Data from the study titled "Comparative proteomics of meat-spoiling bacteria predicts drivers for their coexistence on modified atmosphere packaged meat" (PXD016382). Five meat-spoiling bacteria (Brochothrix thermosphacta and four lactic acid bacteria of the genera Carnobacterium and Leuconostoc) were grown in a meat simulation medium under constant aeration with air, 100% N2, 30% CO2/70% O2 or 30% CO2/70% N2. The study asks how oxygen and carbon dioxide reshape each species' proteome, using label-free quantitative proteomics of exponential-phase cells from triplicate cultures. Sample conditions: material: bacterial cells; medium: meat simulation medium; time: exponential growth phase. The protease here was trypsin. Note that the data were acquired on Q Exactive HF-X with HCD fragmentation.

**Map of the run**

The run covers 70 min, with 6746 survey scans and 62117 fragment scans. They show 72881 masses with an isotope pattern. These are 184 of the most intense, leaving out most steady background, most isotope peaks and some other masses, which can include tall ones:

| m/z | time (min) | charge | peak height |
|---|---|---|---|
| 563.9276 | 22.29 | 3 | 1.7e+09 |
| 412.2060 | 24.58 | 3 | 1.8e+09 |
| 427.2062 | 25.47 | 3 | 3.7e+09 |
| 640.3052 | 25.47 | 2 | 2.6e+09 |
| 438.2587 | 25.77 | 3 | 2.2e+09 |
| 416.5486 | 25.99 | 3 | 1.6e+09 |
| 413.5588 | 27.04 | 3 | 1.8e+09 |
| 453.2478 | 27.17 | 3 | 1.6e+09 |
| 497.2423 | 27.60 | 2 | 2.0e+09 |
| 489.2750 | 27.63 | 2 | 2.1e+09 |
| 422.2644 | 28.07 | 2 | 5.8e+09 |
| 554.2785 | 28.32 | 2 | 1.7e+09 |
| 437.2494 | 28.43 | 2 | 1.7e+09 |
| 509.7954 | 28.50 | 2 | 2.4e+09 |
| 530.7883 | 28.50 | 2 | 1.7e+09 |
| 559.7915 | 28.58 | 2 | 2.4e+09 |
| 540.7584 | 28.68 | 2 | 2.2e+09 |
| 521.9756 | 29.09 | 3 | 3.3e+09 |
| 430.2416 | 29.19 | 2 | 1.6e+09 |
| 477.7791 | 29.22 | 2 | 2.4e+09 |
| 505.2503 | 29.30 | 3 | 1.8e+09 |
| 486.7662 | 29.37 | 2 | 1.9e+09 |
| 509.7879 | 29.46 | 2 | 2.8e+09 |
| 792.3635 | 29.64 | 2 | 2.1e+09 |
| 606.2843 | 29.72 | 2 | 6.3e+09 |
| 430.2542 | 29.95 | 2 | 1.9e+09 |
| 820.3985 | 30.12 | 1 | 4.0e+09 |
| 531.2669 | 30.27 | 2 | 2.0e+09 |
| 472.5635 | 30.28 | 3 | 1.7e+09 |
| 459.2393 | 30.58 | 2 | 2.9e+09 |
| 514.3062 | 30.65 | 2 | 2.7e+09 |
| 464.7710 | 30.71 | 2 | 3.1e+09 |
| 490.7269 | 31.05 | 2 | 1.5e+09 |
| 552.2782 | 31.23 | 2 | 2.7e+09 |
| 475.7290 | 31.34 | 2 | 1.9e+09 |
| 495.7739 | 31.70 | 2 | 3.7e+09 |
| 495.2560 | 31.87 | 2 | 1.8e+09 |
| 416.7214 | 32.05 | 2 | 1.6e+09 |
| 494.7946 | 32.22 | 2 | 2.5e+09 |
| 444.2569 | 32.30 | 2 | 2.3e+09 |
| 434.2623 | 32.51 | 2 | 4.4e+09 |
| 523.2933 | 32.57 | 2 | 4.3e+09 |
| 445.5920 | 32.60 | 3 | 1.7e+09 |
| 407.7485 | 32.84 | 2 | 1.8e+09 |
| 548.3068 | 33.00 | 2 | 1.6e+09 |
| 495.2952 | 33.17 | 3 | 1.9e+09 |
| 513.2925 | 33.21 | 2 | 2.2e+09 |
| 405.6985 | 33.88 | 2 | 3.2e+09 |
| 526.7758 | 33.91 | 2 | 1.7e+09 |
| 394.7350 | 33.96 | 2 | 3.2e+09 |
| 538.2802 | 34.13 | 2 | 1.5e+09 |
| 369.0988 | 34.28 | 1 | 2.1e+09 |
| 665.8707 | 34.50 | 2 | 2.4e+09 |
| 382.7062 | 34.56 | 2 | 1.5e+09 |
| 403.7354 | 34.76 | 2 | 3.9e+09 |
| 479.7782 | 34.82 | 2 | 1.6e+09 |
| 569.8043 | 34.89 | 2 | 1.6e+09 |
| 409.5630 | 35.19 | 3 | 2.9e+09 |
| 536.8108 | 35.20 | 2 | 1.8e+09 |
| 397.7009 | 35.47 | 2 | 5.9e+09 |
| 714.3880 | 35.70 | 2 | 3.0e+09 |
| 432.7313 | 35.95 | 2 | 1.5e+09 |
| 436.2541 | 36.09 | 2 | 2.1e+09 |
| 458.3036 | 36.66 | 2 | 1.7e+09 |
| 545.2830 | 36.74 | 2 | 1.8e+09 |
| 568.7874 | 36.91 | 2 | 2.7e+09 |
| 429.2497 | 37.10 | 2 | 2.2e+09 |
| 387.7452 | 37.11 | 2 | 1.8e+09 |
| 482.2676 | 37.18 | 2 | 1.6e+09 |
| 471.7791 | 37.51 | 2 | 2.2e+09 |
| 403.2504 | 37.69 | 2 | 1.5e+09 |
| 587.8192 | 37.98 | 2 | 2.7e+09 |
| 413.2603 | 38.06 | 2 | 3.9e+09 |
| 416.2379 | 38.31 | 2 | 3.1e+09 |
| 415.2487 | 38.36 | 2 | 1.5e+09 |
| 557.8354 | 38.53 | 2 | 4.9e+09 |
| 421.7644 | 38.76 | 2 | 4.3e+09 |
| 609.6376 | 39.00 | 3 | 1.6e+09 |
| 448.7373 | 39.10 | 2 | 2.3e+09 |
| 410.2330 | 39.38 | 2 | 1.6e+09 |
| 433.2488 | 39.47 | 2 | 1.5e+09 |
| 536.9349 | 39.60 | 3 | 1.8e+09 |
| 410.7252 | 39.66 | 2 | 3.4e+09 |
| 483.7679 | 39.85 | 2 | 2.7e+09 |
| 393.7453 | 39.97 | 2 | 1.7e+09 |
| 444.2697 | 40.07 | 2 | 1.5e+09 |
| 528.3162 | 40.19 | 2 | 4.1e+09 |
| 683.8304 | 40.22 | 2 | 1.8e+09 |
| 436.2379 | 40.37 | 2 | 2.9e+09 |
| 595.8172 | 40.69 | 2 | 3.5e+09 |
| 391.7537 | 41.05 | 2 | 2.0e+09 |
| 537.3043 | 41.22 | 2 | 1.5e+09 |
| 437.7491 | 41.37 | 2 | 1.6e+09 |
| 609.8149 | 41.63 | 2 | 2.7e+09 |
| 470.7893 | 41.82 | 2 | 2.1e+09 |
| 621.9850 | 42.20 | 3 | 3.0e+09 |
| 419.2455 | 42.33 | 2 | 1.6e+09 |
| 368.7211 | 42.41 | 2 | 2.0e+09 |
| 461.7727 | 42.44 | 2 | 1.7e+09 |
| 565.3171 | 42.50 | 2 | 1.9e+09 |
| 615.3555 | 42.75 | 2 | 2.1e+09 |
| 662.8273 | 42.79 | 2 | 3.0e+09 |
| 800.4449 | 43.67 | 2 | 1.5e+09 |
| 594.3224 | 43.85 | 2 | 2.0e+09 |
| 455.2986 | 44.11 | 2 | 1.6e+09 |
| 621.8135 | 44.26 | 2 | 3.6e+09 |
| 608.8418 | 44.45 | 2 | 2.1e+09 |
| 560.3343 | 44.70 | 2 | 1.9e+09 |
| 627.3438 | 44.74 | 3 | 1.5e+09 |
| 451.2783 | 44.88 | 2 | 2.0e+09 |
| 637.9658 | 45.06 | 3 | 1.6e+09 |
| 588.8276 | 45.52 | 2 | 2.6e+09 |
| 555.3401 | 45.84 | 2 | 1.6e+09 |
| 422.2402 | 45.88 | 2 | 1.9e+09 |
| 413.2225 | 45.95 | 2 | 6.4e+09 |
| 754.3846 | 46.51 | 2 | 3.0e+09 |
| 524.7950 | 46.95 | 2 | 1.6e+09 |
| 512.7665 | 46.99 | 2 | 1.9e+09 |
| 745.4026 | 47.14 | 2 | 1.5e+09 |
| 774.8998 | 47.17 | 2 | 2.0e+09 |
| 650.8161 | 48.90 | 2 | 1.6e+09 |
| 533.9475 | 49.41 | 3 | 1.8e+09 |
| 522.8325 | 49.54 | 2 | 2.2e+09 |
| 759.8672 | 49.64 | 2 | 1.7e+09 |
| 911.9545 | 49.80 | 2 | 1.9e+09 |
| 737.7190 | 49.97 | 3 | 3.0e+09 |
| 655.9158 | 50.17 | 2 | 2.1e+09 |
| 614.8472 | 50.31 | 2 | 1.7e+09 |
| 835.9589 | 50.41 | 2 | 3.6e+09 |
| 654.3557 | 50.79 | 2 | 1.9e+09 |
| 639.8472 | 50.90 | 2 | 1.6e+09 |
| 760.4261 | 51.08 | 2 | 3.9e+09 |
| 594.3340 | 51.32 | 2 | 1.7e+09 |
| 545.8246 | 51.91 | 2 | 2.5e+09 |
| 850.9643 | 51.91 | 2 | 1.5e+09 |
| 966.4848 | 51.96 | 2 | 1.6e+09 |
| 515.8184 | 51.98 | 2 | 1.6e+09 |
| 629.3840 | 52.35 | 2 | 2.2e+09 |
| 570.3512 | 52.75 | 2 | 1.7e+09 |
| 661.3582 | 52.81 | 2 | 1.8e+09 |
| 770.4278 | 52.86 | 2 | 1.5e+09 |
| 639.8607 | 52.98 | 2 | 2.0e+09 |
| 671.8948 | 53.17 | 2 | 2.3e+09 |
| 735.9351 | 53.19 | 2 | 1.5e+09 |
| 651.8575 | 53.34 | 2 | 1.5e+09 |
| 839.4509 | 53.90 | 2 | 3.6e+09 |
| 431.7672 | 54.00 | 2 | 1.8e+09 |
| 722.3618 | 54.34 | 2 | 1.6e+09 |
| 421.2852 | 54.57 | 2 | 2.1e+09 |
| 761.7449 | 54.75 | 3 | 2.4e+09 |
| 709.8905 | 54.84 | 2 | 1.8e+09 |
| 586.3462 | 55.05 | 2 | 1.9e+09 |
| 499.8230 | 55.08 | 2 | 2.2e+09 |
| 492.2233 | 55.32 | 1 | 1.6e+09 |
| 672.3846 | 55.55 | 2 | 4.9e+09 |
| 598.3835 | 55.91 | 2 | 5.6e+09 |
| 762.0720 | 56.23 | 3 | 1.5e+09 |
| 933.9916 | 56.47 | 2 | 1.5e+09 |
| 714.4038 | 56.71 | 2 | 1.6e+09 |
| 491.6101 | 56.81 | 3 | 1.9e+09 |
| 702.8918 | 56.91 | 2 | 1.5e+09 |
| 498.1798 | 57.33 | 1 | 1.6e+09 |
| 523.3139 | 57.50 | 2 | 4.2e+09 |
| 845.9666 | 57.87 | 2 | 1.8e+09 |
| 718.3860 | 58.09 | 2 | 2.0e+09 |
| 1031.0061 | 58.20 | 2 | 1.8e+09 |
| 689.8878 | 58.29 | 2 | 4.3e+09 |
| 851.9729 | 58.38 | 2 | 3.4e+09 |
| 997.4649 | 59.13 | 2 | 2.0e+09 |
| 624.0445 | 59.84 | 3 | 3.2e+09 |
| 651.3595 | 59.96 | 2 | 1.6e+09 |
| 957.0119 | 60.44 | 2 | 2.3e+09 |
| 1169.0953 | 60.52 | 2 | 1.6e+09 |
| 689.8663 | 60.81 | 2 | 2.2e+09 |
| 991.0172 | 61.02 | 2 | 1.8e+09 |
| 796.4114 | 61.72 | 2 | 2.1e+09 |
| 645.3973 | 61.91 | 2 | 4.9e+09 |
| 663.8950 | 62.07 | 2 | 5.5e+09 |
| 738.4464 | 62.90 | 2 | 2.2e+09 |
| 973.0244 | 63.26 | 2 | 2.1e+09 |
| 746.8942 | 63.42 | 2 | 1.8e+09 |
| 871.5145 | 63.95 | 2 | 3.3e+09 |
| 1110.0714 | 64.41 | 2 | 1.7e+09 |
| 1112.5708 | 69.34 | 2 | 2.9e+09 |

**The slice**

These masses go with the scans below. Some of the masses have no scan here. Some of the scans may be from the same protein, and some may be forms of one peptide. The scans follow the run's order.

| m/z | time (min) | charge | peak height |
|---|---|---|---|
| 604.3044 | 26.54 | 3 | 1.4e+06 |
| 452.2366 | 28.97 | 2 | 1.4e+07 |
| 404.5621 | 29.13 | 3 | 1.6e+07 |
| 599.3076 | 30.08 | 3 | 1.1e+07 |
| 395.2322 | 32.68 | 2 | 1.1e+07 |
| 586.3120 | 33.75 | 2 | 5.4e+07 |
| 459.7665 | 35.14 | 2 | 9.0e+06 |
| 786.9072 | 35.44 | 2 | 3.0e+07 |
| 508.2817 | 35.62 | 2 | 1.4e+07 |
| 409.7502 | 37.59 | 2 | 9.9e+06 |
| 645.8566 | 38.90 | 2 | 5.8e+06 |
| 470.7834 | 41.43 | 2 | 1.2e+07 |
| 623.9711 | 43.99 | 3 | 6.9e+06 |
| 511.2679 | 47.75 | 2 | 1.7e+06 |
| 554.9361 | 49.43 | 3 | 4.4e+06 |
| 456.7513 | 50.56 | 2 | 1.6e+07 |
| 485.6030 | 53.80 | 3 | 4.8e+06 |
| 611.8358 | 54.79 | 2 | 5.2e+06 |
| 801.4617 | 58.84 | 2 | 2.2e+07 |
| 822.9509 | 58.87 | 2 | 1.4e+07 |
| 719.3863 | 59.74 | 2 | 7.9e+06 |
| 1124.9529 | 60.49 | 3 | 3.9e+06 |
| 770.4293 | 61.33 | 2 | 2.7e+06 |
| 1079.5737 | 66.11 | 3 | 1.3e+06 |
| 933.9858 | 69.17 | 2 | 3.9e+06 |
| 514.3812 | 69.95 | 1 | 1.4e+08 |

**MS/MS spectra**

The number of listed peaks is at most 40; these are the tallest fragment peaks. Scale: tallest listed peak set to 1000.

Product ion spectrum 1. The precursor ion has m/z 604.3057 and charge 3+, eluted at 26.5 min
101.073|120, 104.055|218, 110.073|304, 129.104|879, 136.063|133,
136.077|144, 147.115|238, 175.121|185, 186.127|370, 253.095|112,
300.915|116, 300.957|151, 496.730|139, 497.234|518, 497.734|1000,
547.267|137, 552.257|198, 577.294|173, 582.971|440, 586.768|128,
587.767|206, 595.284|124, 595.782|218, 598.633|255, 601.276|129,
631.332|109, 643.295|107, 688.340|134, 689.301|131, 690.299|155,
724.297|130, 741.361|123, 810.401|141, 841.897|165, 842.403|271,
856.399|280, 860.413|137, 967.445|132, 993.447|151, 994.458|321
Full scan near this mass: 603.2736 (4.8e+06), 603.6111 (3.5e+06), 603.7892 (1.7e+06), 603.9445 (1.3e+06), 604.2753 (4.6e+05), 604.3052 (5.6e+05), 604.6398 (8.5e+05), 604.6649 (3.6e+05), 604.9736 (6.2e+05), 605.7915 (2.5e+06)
Peptide call: KGSYTGAAEDRPGLM[Oxidation]NK - fairly confident, 90%
From: DNA translocase FtsK (CKN69_01815, A0A7Z8D0D3)
Peak identities: y1 147.115, y13(2+) 688.340, y16(2+) 841.897, b2 186.127, immonium M 104.055, immonium Y 136.077, y16(2+) M+1 842.403

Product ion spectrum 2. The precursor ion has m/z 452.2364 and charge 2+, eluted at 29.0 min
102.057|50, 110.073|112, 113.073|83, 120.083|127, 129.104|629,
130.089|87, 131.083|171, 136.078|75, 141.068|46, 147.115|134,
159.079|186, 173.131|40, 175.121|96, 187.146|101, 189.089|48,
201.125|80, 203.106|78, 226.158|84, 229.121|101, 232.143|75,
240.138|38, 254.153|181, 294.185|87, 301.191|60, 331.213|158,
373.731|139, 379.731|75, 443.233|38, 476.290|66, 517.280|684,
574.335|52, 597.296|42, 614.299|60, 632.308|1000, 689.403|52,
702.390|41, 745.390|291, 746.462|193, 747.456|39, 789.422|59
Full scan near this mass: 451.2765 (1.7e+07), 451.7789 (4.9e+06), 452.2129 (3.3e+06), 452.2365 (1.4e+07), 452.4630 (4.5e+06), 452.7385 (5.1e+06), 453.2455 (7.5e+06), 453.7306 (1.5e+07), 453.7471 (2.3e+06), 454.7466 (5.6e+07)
Peptide call: GTIDGEVGR - confident, 99%
From: Acyltransferase (CKN69_07565, A0A7Z8CY44)
Peak identities: y1 175.121, y2 232.143, y3 331.213, y5 517.280, y6 632.308, y7 745.390, b2 159.079, y6-18 614.299, b2-18 141.068, b3-18 254.153, a2 131.083, p-18(2+) 443.233, int ID-28 201.125, int ID 229.121, immonium E 102.057

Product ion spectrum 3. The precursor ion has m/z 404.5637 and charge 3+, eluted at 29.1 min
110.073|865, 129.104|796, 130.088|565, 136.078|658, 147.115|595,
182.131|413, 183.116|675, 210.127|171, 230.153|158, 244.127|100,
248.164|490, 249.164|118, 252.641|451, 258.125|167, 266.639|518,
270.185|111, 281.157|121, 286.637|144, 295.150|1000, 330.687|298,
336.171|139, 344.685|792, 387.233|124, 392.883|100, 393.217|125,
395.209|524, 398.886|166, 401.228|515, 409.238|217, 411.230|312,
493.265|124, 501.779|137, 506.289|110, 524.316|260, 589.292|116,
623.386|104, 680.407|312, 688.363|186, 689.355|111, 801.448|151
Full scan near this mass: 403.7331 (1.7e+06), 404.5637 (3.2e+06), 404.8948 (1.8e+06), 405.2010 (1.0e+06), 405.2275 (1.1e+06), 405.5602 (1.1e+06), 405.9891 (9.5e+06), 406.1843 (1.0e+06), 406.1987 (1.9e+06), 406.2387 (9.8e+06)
Peptide call: GVNNFIRYTK - doubtful, 35%; alternatively GVNNFRIYTK - doubtful, 20%
From: DUF308 domain-containing protein (BTBSAS_20142, A0A1D2K6B7, Brochothrix thermosphacta), if the peptide is right
Peak identities, assuming the first: y1 147.115, y2 248.164, y3 411.230, b7 801.448, b7(2+) 401.228, y1-17 130.088, y2-18 230.153, y3-18 393.217, a2 129.104, p-17(3+) 398.886, immonium Y 136.078

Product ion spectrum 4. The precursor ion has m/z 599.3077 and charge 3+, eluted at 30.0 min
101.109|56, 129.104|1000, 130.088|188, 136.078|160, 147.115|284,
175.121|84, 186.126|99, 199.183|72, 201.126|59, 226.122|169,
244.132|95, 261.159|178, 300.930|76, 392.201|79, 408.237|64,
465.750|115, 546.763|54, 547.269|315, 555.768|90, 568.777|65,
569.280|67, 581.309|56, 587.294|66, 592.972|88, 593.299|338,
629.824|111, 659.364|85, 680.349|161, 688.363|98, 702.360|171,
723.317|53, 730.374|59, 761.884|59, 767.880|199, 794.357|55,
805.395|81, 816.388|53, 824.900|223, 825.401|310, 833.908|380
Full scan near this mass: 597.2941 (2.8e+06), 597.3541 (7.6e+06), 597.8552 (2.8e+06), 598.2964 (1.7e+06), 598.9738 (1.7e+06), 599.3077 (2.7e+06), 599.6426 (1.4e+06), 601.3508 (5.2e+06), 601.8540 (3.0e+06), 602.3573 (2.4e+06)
Peptide call: KGSYTGAAEDRPGLMNK at M+1 - confident, 99%
From: DNA translocase FtsK (CKN69_01815, A0A7Z8D0D3)
Peak identities: y1 147.115, y2 261.159, y3 392.201, y6 659.364, y7(2+) 408.237, y8(2+) 465.750, y12(2+) 629.824, y13(2+) 680.349, y14(2+) 761.884, y15(2+) 805.395, y16(2+) 833.908, b2 186.126, b11(2+) 568.777, b14(2+) 702.360, b15(2+) 767.880, b16(2+) 824.900, y1-18 129.104, y1-17 130.088, y2-17 244.132, y16-17(2+) 825.401, b16-17(2+) 816.388, a1 101.109, p-18(3+) 592.972, p-17(3+) 593.299, immonium Y 136.078, b11(2+) M+1 569.280

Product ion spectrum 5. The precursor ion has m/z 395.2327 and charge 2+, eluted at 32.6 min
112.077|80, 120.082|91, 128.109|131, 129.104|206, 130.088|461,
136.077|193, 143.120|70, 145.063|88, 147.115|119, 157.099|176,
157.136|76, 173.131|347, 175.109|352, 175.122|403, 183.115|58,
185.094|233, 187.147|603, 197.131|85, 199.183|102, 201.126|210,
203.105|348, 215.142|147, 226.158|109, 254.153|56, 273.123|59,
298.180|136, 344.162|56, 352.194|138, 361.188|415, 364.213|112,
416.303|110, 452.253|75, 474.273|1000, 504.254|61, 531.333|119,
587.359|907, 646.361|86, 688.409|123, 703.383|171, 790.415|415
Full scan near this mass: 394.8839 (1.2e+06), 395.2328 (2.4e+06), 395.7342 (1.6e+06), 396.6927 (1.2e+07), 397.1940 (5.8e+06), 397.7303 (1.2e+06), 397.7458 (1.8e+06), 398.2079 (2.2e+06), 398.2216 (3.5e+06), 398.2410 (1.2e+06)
Peptide call: TTILADR - confident, 99%
From: DNA translocase FtsK (CKN69_01815, A0A7Z8D0D3)
Peak identities: y1 175.122, y3 361.188, y4 474.273, y5 587.359, y6 688.409, b2 203.105, y2-17 273.123, y3-17 344.162, b2-18 185.094, b3-18 298.180, a2 175.109, int TI-28 187.147, int TI-18 197.131, int TI 215.142

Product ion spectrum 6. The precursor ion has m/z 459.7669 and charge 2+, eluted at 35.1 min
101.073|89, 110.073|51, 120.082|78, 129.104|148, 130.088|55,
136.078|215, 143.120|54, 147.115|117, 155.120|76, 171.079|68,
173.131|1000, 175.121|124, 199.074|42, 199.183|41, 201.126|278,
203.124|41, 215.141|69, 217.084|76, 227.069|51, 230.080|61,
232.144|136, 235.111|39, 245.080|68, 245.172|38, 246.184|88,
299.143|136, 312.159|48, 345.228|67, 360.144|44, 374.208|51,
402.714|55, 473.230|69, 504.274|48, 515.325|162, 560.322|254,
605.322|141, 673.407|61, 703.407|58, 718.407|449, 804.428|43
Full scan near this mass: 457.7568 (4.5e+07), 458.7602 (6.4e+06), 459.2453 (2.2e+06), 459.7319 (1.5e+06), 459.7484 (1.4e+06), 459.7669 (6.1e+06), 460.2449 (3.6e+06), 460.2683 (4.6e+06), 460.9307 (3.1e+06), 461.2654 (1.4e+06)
Peptide call: TVLTEEVK - confident, 99%
From: Acyltransferase (CKN69_07565, A0A7Z8CY44)
Peak identities: y1 147.115, y2 246.184, y4 504.274, y5 605.322, y6 718.407, b2 201.126, y1-18 129.104, y1-17 130.088, a2 173.131, int LT 215.141, int TEE 360.144, int LTEE 473.230

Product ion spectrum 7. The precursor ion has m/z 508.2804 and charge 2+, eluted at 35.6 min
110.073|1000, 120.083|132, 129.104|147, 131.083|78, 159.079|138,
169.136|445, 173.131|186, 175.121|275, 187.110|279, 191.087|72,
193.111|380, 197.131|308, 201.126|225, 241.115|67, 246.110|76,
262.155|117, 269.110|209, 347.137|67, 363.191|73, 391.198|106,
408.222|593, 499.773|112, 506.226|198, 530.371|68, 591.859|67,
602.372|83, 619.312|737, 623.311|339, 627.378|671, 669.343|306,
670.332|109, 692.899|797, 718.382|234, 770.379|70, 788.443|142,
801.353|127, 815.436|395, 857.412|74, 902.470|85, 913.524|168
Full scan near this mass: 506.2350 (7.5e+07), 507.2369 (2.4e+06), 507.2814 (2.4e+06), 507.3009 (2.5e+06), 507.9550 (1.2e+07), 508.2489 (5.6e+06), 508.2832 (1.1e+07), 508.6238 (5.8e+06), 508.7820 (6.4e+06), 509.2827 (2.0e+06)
Peptide call: ISPVIDESR - confident, 99%
From: DNA translocase FtsK (CKN69_01815, A0A7Z8D0D3)
Peak identities: y1 175.121, y2 262.155, y3 391.198, y4 506.226, y5 619.312, y6 718.382, y7 815.436, y7(2+) 408.222, y8 902.470, b2 201.126, a2 173.131, p-17(2+) 499.773
Probably co-isolated: TGSFPYTDK/2 at m/z 508.25, with b2 159.079, b3 246.110, y3 363.191, y5 623.311, y6 770.379, y7 857.412

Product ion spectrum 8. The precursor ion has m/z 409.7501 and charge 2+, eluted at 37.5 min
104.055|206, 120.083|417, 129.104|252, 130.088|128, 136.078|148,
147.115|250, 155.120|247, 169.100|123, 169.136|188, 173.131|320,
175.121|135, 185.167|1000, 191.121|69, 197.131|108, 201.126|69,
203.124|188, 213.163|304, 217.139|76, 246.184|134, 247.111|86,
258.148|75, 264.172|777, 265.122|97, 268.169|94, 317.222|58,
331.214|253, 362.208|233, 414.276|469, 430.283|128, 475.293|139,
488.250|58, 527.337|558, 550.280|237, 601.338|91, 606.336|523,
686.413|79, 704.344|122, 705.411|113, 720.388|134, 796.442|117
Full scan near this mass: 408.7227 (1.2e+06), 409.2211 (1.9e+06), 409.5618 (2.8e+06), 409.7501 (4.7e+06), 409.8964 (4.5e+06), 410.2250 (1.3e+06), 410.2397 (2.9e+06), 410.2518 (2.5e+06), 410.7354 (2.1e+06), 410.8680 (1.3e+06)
Peptide call: LVMLSQK - confident, 99%
From: DNA translocase FtsK (CKN69_01815, A0A7Z8D0D3)
Peak identities: y1 147.115, y3 362.208, y4 475.293, y5 606.336, y6 705.411, b2 213.163, y1-18 129.104, y1-17 130.088, y2-17 258.148, a2 185.167, immonium M 104.055

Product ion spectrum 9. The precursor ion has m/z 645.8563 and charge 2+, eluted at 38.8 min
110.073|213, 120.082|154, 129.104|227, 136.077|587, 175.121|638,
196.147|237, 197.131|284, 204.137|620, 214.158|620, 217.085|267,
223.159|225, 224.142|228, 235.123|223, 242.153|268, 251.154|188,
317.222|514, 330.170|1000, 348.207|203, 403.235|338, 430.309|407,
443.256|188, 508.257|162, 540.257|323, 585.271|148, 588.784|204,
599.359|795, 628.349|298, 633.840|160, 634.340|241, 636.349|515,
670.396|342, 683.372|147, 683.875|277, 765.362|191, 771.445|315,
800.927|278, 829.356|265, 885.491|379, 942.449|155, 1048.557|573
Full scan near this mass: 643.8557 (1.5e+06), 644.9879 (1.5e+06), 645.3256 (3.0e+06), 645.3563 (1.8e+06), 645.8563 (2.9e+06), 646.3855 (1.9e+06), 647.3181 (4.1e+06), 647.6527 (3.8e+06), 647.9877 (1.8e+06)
Peptide call: QLYNTAPVVER at M+1 - confident, 99%
From: Acyltransferase (CKN69_07565, A0A7Z8CY44)
Peak identities: y1 175.121, y3 403.235, y5 599.359, y6 670.396, y7 771.445, y8 885.491, y9 1048.557, b2 242.153, b2-18 224.142, a2 214.158, p-18(2+) 636.349, int PV 197.131, immonium Y 136.077

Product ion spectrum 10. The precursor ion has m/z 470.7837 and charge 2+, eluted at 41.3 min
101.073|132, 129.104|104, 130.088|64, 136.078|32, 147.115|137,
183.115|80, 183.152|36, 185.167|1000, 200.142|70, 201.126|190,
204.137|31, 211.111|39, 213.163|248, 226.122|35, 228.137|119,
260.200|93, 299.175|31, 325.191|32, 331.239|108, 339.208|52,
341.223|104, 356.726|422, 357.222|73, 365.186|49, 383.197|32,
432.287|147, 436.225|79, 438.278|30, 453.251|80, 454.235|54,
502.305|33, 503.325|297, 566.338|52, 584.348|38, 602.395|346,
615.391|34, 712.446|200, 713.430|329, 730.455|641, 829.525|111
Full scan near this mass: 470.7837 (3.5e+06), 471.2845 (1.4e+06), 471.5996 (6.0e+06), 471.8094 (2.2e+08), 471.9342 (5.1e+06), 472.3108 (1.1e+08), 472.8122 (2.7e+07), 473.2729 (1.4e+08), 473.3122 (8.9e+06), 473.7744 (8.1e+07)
Peptide call: DLPLQVQK - confident, 98%
From: DNA translocase FtsK (CKN69_01815, A0A7Z8D0D3)
Peak identities: y1 147.115, y4 502.305, y5 615.391, y6 712.446, y6(2+) 356.726, y1-18 129.104, y1-17 130.088, y3-17 357.222, b2-18 211.111, a2 201.126, immonium Q 101.073

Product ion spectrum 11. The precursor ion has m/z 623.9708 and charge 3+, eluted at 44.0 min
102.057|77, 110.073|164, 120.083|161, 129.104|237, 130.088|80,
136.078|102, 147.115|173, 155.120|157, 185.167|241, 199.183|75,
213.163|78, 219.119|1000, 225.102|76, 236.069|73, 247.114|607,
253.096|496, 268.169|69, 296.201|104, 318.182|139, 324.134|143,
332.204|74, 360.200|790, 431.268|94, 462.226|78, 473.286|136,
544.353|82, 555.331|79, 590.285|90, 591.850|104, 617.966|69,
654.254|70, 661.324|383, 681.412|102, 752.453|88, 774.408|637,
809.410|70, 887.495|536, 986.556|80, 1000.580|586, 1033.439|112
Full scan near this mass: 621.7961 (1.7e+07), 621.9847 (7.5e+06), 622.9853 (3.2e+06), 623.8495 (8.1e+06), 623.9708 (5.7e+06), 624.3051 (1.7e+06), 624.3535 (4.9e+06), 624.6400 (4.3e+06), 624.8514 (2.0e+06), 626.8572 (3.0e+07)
Peptide call: DHATNDTESFAHLIGNK - confident, 99%
From: DNA translocase FtsK (CKN69_01815, A0A7Z8D0D3)
Peak identities: y1 147.115, y3 318.182, y4 431.268, y5 544.353, y6 681.412, y7 752.453, y9 986.556, y15(2+) 809.410, b2 253.096, b3 324.134, b6 654.254, y1-18 129.104, y1-17 130.088, a2 225.102, p-18(3+) 617.966, immonium E 102.057, immonium H 110.073, immonium F 120.083
Probably co-isolated: M[Oxidation]VLILAQDEAK/2 at m/z 623.85, with b2 247.114, b3 360.200, y4 462.226, b4 473.286, y5 590.285, y6 661.324, y7 774.408, y8 887.495, y9 1000.580

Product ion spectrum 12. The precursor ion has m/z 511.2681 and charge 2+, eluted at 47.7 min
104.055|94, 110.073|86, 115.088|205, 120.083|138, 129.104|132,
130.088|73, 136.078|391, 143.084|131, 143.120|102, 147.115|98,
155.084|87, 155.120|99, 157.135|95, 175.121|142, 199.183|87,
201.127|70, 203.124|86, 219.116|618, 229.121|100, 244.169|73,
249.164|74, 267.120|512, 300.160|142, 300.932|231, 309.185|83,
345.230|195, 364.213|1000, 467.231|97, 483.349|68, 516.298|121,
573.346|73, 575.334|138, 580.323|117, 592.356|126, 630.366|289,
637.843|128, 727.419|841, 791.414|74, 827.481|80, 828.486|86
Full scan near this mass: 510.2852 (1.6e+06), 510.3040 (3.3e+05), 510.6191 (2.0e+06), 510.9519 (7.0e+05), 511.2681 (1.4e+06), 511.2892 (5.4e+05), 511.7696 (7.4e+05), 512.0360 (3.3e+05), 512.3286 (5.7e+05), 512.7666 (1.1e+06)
Peptide call: YMPGLDGLR - fairly confident, 90%
From: Acyltransferase (CKN69_07565, A0A7Z8CY44)
Peak identities: y1 175.121, y3 345.230, y5 573.346, y6 630.366, y7 727.419, y7(2+) 364.213, a2 267.120, int PG 155.084, int LD-28 201.127, int LD 229.121, immonium M 104.055, immonium Y 136.078

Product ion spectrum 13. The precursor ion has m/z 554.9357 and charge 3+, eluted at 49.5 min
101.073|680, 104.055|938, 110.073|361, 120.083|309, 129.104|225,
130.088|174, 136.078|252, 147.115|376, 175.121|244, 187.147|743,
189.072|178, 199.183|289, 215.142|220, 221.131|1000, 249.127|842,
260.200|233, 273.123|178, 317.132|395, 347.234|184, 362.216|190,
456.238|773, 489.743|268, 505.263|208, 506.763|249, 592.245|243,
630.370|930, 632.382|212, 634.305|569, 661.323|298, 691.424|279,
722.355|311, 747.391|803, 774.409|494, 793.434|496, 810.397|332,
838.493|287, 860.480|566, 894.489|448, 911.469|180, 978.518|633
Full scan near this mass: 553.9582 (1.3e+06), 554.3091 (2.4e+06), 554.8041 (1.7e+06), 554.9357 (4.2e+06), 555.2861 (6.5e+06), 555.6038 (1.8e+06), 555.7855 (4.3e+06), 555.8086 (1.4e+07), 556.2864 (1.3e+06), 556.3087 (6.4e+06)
Peptide call: QHIDDLMEEYEIK - fairly confident, 90%
From: DNA translocase FtsK (CKN69_01815, A0A7Z8D0D3)
Peak identities: y1 147.115, y2 260.200, y6 810.397, b6 722.355, y1-17 130.088, b5-17 592.245, a1 101.073, immonium M 104.055, immonium H 110.073, immonium Y 136.078

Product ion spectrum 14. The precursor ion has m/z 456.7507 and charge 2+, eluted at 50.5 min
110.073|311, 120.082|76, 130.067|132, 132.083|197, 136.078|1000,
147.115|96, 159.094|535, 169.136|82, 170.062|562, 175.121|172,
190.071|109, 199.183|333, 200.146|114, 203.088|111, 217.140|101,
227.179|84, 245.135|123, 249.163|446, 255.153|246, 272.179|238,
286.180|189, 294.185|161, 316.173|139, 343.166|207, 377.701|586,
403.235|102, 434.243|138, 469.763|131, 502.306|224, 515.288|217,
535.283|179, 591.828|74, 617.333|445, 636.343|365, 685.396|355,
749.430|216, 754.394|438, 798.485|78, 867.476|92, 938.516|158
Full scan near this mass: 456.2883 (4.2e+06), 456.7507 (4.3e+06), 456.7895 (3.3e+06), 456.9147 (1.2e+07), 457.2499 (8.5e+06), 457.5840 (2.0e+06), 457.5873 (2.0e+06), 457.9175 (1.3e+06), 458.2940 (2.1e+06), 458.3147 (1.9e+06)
Peptide call: YLNDLFK - confident, 98%
From: DNA translocase FtsK (CKN69_01815, A0A7Z8D0D3)
Peak identities: y1 147.115, y2 294.185, y5 636.343, y6 749.430, a2 249.163, immonium F 120.082, immonium Y 136.078

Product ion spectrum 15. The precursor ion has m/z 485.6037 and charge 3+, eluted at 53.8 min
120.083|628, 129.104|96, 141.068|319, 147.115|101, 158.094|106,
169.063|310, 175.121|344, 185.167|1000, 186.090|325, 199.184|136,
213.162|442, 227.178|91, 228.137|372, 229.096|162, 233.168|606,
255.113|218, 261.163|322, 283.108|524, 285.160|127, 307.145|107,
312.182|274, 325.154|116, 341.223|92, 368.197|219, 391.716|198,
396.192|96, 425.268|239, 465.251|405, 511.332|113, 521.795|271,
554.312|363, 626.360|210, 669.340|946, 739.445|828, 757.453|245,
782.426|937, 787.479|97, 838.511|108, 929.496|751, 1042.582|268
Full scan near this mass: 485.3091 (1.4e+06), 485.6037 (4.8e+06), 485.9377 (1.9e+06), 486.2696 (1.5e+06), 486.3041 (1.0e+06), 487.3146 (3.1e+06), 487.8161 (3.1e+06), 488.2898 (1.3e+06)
Peptide call: ANGGILFLDEIHR - confident, 99%
From: DNA translocase FtsK (CKN69_01815, A0A7Z8D0D3)
Peak identities: y1 175.121, y2 312.182, y3 425.268, y4 554.312, y5 669.340, y6 782.426, y6(2+) 391.716, y7 929.496, y7(2+) 465.251, y8 1042.582, y8(2+) 521.795, b2 186.090, y11-18(2+) 626.360, b2-17 169.063, b4-17 283.108, b5-17 396.192, a2 158.094, int IL-28 199.184, int IL 227.178, int GGI 228.137, int NGG 229.096, int LF-28 233.168, int LF 261.163, int GGIL 341.223, immonium F 120.083

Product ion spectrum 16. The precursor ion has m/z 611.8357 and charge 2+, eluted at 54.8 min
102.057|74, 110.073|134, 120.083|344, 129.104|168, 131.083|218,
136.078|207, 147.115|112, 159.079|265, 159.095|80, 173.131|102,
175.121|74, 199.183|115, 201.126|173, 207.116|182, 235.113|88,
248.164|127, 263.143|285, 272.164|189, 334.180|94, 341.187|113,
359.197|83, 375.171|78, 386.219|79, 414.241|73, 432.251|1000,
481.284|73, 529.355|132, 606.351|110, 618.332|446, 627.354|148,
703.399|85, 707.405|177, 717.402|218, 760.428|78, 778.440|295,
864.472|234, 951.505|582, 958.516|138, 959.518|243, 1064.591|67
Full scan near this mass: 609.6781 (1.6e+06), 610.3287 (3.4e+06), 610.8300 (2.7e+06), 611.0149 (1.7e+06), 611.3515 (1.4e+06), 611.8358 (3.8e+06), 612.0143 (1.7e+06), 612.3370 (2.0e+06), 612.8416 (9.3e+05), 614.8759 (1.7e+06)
Peptide call: SAISFVWPSTK - confident, 99%
From: Acyltransferase (CKN69_07565, A0A7Z8CY44)
Peak identities: y1 147.115, y2 248.164, y4 432.251, y5 618.332, y6 717.402, y7 864.472, y8 951.505, y9 1064.591, b2 159.079, b3 272.164, b4 359.197, y1-18 129.104, y4-18 414.241, b4-18 341.187, a2 131.083, int IS-28 173.131, int IS 201.126, int SFV 334.180, immonium F 120.083, immonium W 159.095

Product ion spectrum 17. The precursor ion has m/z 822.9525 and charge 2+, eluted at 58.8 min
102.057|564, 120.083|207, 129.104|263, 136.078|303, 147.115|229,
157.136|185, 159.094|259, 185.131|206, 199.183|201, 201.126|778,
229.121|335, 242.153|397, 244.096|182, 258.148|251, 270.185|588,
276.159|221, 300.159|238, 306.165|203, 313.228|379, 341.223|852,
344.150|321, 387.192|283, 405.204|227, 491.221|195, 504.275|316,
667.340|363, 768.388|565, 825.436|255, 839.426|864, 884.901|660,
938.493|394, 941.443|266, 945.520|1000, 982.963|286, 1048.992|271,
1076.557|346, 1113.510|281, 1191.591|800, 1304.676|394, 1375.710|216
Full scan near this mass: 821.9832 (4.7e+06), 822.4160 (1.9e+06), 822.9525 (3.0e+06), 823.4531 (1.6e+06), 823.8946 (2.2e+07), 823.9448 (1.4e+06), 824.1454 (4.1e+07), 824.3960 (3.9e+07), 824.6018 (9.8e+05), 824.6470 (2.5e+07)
Peptide call: VGIAIDMPLTMEVQK - fairly confident, 90%
From: DNA translocase FtsK (CKN69_01815, A0A7Z8D0D3)
Peak identities: y1 147.115, y8 945.520, y9 1076.557, y10 1191.591, y11 1304.676, y12 1375.710, b3 270.185, b4 341.223, y2-17 258.148, a2 129.104, a4 313.228, int GIA 242.153, int AID 300.159, immonium E 102.057
Probably co-isolated: DIDFLFEHQHQWGDLTNEEVATYVEEK/4 at m/z 823.89, with b2 229.121, y2 276.159, b3 344.150, y3 405.204, b4 491.221, y4 504.275, y5 667.340, y6 768.388, y7 839.426, y8 938.493

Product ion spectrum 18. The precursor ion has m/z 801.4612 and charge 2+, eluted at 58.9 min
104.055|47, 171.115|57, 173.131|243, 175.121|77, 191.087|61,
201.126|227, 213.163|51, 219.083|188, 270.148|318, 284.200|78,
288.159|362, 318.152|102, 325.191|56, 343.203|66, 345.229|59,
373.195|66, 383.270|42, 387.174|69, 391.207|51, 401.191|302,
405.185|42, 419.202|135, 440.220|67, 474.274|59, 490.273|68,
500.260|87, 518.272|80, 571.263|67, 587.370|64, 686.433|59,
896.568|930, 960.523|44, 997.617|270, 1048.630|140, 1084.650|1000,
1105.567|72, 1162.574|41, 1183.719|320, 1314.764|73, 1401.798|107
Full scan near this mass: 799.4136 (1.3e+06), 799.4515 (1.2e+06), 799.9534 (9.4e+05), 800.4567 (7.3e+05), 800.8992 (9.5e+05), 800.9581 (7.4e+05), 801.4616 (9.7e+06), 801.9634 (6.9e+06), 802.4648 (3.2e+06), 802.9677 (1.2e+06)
Peptide call: SLSMVSTPIVLEAVR - confident, 99%
From: DNA translocase FtsK (CKN69_01815, A0A7Z8D0D3)
Peak identities: y1 175.121, y3 345.229, y4 474.274, y6 686.433, y8 896.568, y9 997.617, y10 1084.650, y11 1183.719, y12 1314.764, y13 1401.798, b2 201.126, b3 288.159, b4 419.202, b5 518.272, b3-18 270.148, b4-18 401.191, b5-18 500.260, a2 173.131, a4 391.207, a5 490.273, int AV 171.115, int SM-28 191.087, int IV 213.163, int SM 219.083, int SMV 318.152, int SMVS 405.185, immonium M 104.055

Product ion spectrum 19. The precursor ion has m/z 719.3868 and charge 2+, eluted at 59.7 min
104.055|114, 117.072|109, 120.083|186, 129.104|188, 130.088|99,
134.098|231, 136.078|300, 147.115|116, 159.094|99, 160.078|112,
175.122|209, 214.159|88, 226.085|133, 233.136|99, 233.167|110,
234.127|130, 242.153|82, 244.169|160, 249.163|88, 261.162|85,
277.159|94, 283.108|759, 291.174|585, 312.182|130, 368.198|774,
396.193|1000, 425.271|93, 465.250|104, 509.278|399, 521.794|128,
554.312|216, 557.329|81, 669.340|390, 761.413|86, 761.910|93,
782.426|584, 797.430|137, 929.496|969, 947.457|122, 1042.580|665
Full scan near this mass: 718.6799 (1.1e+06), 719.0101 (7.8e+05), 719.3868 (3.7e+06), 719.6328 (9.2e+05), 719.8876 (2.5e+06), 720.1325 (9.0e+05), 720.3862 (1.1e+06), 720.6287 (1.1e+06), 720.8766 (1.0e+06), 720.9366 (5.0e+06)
Against scan 15, the neutral mass is about 17.03 Da lighter. The peaks in common include scan 15's y3, y4, y5, y6, y7, y7(2+), y8 and y8(2+).
Peptide call: AN[Ammonia-loss]GGILFLDEIHR - leaning, 70%
From: DNA translocase FtsK (CKN69_01815, A0A7Z8D0D3), if the peptide is right
Peak identities: y1 175.122, y2 312.182, y3 425.271, y4 554.312, y5 669.340, y6 782.426, y7 929.496, y7(2+) 465.250, y8 1042.580, y8(2+) 521.794, b3 226.085, b4 283.108, b5 396.193, b6 509.278, a5 368.198, int LF-28 233.167, int LF 261.162, immonium F 120.083

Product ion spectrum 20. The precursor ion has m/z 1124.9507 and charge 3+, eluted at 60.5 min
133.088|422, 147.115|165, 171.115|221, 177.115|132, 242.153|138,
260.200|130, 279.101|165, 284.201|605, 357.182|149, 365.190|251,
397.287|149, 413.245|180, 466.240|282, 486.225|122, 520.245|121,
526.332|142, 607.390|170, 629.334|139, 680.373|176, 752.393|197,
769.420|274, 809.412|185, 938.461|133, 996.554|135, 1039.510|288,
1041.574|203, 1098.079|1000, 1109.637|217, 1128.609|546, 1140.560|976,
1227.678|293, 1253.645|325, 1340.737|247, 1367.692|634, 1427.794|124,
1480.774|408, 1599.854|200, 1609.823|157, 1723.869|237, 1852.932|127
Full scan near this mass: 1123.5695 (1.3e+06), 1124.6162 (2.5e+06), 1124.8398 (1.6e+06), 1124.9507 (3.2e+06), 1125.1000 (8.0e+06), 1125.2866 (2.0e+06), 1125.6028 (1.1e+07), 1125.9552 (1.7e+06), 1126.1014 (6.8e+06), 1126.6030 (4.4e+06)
Peptide call: unassigned

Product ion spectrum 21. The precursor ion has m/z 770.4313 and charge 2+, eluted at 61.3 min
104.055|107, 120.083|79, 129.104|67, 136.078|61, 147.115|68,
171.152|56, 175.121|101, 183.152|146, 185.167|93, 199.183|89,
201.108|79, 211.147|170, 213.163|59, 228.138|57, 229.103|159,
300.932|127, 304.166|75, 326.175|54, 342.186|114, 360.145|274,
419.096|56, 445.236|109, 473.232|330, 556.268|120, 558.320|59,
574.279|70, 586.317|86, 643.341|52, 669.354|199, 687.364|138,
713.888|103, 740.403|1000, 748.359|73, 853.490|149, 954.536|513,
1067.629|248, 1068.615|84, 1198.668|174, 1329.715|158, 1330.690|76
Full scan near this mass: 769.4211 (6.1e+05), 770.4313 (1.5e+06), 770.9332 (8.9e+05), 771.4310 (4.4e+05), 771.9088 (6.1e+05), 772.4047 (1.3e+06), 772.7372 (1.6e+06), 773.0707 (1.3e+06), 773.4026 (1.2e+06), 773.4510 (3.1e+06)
Peptide call: IPMMITLPPLEER - confident, 99%
From: DNA translocase FtsK (CKN69_01815, A0A7Z8D0D3)
Peak identities: y1 175.121, y2 304.166, y5 643.341, y6 740.403, y7 853.490, y8 954.536, y9 1067.629, y10 1198.668, y11 1329.715, y12(2+) 713.888, b2 211.147, b3 342.186, b4 473.232, b5 586.317, b6 687.364, b6-18 669.354, a2 183.152, a4 445.236, a5 558.320, int PM-28 201.108, int PM 229.103, int PMM 360.145, int PMMIT 574.279, immonium M 104.055

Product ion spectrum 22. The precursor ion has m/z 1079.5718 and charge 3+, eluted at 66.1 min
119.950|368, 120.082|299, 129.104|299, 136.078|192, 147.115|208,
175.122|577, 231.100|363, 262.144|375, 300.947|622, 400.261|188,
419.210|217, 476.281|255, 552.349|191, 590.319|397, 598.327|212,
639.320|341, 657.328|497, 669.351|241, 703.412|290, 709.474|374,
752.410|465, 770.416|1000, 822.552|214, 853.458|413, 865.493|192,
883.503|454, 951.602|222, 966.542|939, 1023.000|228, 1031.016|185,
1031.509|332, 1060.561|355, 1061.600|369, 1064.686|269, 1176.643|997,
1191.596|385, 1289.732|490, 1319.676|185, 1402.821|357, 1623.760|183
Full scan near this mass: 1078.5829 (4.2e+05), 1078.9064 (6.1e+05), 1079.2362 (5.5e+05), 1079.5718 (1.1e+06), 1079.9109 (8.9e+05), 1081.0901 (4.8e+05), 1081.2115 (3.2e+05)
Peptide call: KLGTPVILELGTN[Deamidated]GAFTDSQMDELLNTIDK at M+2 - leaning, 80%; alternatively KLGTPVILELGTNGAFTDSQMDELLNTIDK at M+3 - doubtful, 5%
From: Acyltransferase (CKN69_07565, A0A7Z8CY44)
Peak identities, assuming the first: y1 147.115, y2 262.144, y4 476.281, y5 590.319, y6 703.412, y9 1060.561, y10 1191.596, y11 1319.676, b4 400.261, b7 709.474, b8 822.552, b9 951.602, b10 1064.686, y1-18 129.104, b11-18(2+) 552.349, immonium F 120.082

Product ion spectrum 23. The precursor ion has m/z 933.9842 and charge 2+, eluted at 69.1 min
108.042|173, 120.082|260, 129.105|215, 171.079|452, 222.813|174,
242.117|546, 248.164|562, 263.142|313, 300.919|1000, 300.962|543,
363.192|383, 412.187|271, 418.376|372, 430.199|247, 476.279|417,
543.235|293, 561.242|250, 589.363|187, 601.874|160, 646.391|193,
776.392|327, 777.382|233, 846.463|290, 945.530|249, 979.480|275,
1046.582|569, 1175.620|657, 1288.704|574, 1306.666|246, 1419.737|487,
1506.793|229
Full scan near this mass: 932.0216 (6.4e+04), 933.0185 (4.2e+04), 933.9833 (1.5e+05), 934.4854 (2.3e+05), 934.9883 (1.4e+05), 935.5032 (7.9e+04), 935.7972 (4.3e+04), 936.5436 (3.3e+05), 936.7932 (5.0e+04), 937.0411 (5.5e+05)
Peptide call: STATSMLETVQELLDTK - confident, 99%
From: DNA translocase FtsK (CKN69_01815, A0A7Z8D0D3)
Peak identities: y2 248.164, y3 363.192, y4 476.279, y5 589.363, y7 846.463, y8 945.530, y9 1046.582, y10 1175.620, y11 1288.704, y12 1419.737, y13 1506.793, y1-18 129.105, b2-18 171.079, b3-18 242.117, b5-18 430.199, b6-18 561.242

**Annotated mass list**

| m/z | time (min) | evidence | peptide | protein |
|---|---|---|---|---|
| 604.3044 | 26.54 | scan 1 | KGSYTGAAEDRPGLM[Oxidation]NK | DNA translocase FtsK (A0A7Z8D0D3) |
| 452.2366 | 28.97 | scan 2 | GTIDGEVGR | Acyltransferase (A0A7Z8CY44) |
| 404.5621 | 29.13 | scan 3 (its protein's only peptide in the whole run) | GVNNFIRYTK (only a guess) | DUF308 domain-containing protein (A0A1D2K6B7), if the peptide is right (rests on one peptide) |
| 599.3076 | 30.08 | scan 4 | KGSYTGAAEDRPGLMNK at M+1 | DNA translocase FtsK (A0A7Z8D0D3) |
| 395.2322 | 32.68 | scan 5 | TTILADR | DNA translocase FtsK (A0A7Z8D0D3) |
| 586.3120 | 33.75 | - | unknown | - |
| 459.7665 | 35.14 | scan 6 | TVLTEEVK | Acyltransferase (A0A7Z8CY44) |
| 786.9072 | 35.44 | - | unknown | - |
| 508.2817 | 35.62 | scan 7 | ISPVIDESR | DNA translocase FtsK (A0A7Z8D0D3) |
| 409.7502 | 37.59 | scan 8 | LVMLSQK | DNA translocase FtsK (A0A7Z8D0D3) |
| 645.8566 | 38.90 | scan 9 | QLYNTAPVVER at M+1 | Acyltransferase (A0A7Z8CY44) |
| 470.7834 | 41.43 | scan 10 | DLPLQVQK | DNA translocase FtsK (A0A7Z8D0D3) |
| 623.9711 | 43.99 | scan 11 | DHATNDTESFAHLIGNK | DNA translocase FtsK (A0A7Z8D0D3) |
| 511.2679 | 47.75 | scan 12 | YMPGLDGLR | Acyltransferase (A0A7Z8CY44) |
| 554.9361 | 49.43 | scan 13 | QHIDDLMEEYEIK | DNA translocase FtsK (A0A7Z8D0D3) |
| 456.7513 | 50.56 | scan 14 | YLNDLFK | DNA translocase FtsK (A0A7Z8D0D3) |
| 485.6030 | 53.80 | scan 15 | ANGGILFLDEIHR | DNA translocase FtsK (A0A7Z8D0D3) |
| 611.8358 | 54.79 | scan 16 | SAISFVWPSTK | Acyltransferase (A0A7Z8CY44) |
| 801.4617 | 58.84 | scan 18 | SLSMVSTPIVLEAVR | DNA translocase FtsK (A0A7Z8D0D3) |
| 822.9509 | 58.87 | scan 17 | VGIAIDMPLTMEVQK | DNA translocase FtsK (A0A7Z8D0D3) |
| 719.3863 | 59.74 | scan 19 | AN[Ammonia-loss]GGILFLDEIHR (uncertain) | DNA translocase FtsK (A0A7Z8D0D3), if the peptide is right |
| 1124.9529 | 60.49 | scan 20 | unknown | - |
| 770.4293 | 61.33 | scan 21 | IPMMITLPPLEER | DNA translocase FtsK (A0A7Z8D0D3) |
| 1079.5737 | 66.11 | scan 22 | KLGTPVILELGTN[Deamidated]GAFTDSQMDELLNTIDK at M+2 (uncertain) | Acyltransferase (A0A7Z8CY44) |
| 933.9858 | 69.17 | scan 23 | STATSMLETVQELLDTK | DNA translocase FtsK (A0A7Z8D0D3) |
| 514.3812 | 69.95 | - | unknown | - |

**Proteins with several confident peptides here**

- Scans 1, 4, 5, 7, 8, 10, 11, 13, 14, 15, 17, 18, 21 and 23: 13 peptides of DNA translocase FtsK (CKN69_01815, A0A7Z8D0D3). These scans cover residues 38-44, 66-82, 162-191, 244-256, 331-338, 546-577, 584-590, 623-637, 692-700, 716-728 and 788-794 of its 890 residues. Scan 19 may belong here too.
- Scans 2, 6, 9, 12, 16 and 22: 6 peptides of Acyltransferase (CKN69_07565, A0A7Z8CY44). These scans cover residues 12-20, 217-227, 488-507, 513-542 and 613-620 of its 625 residues.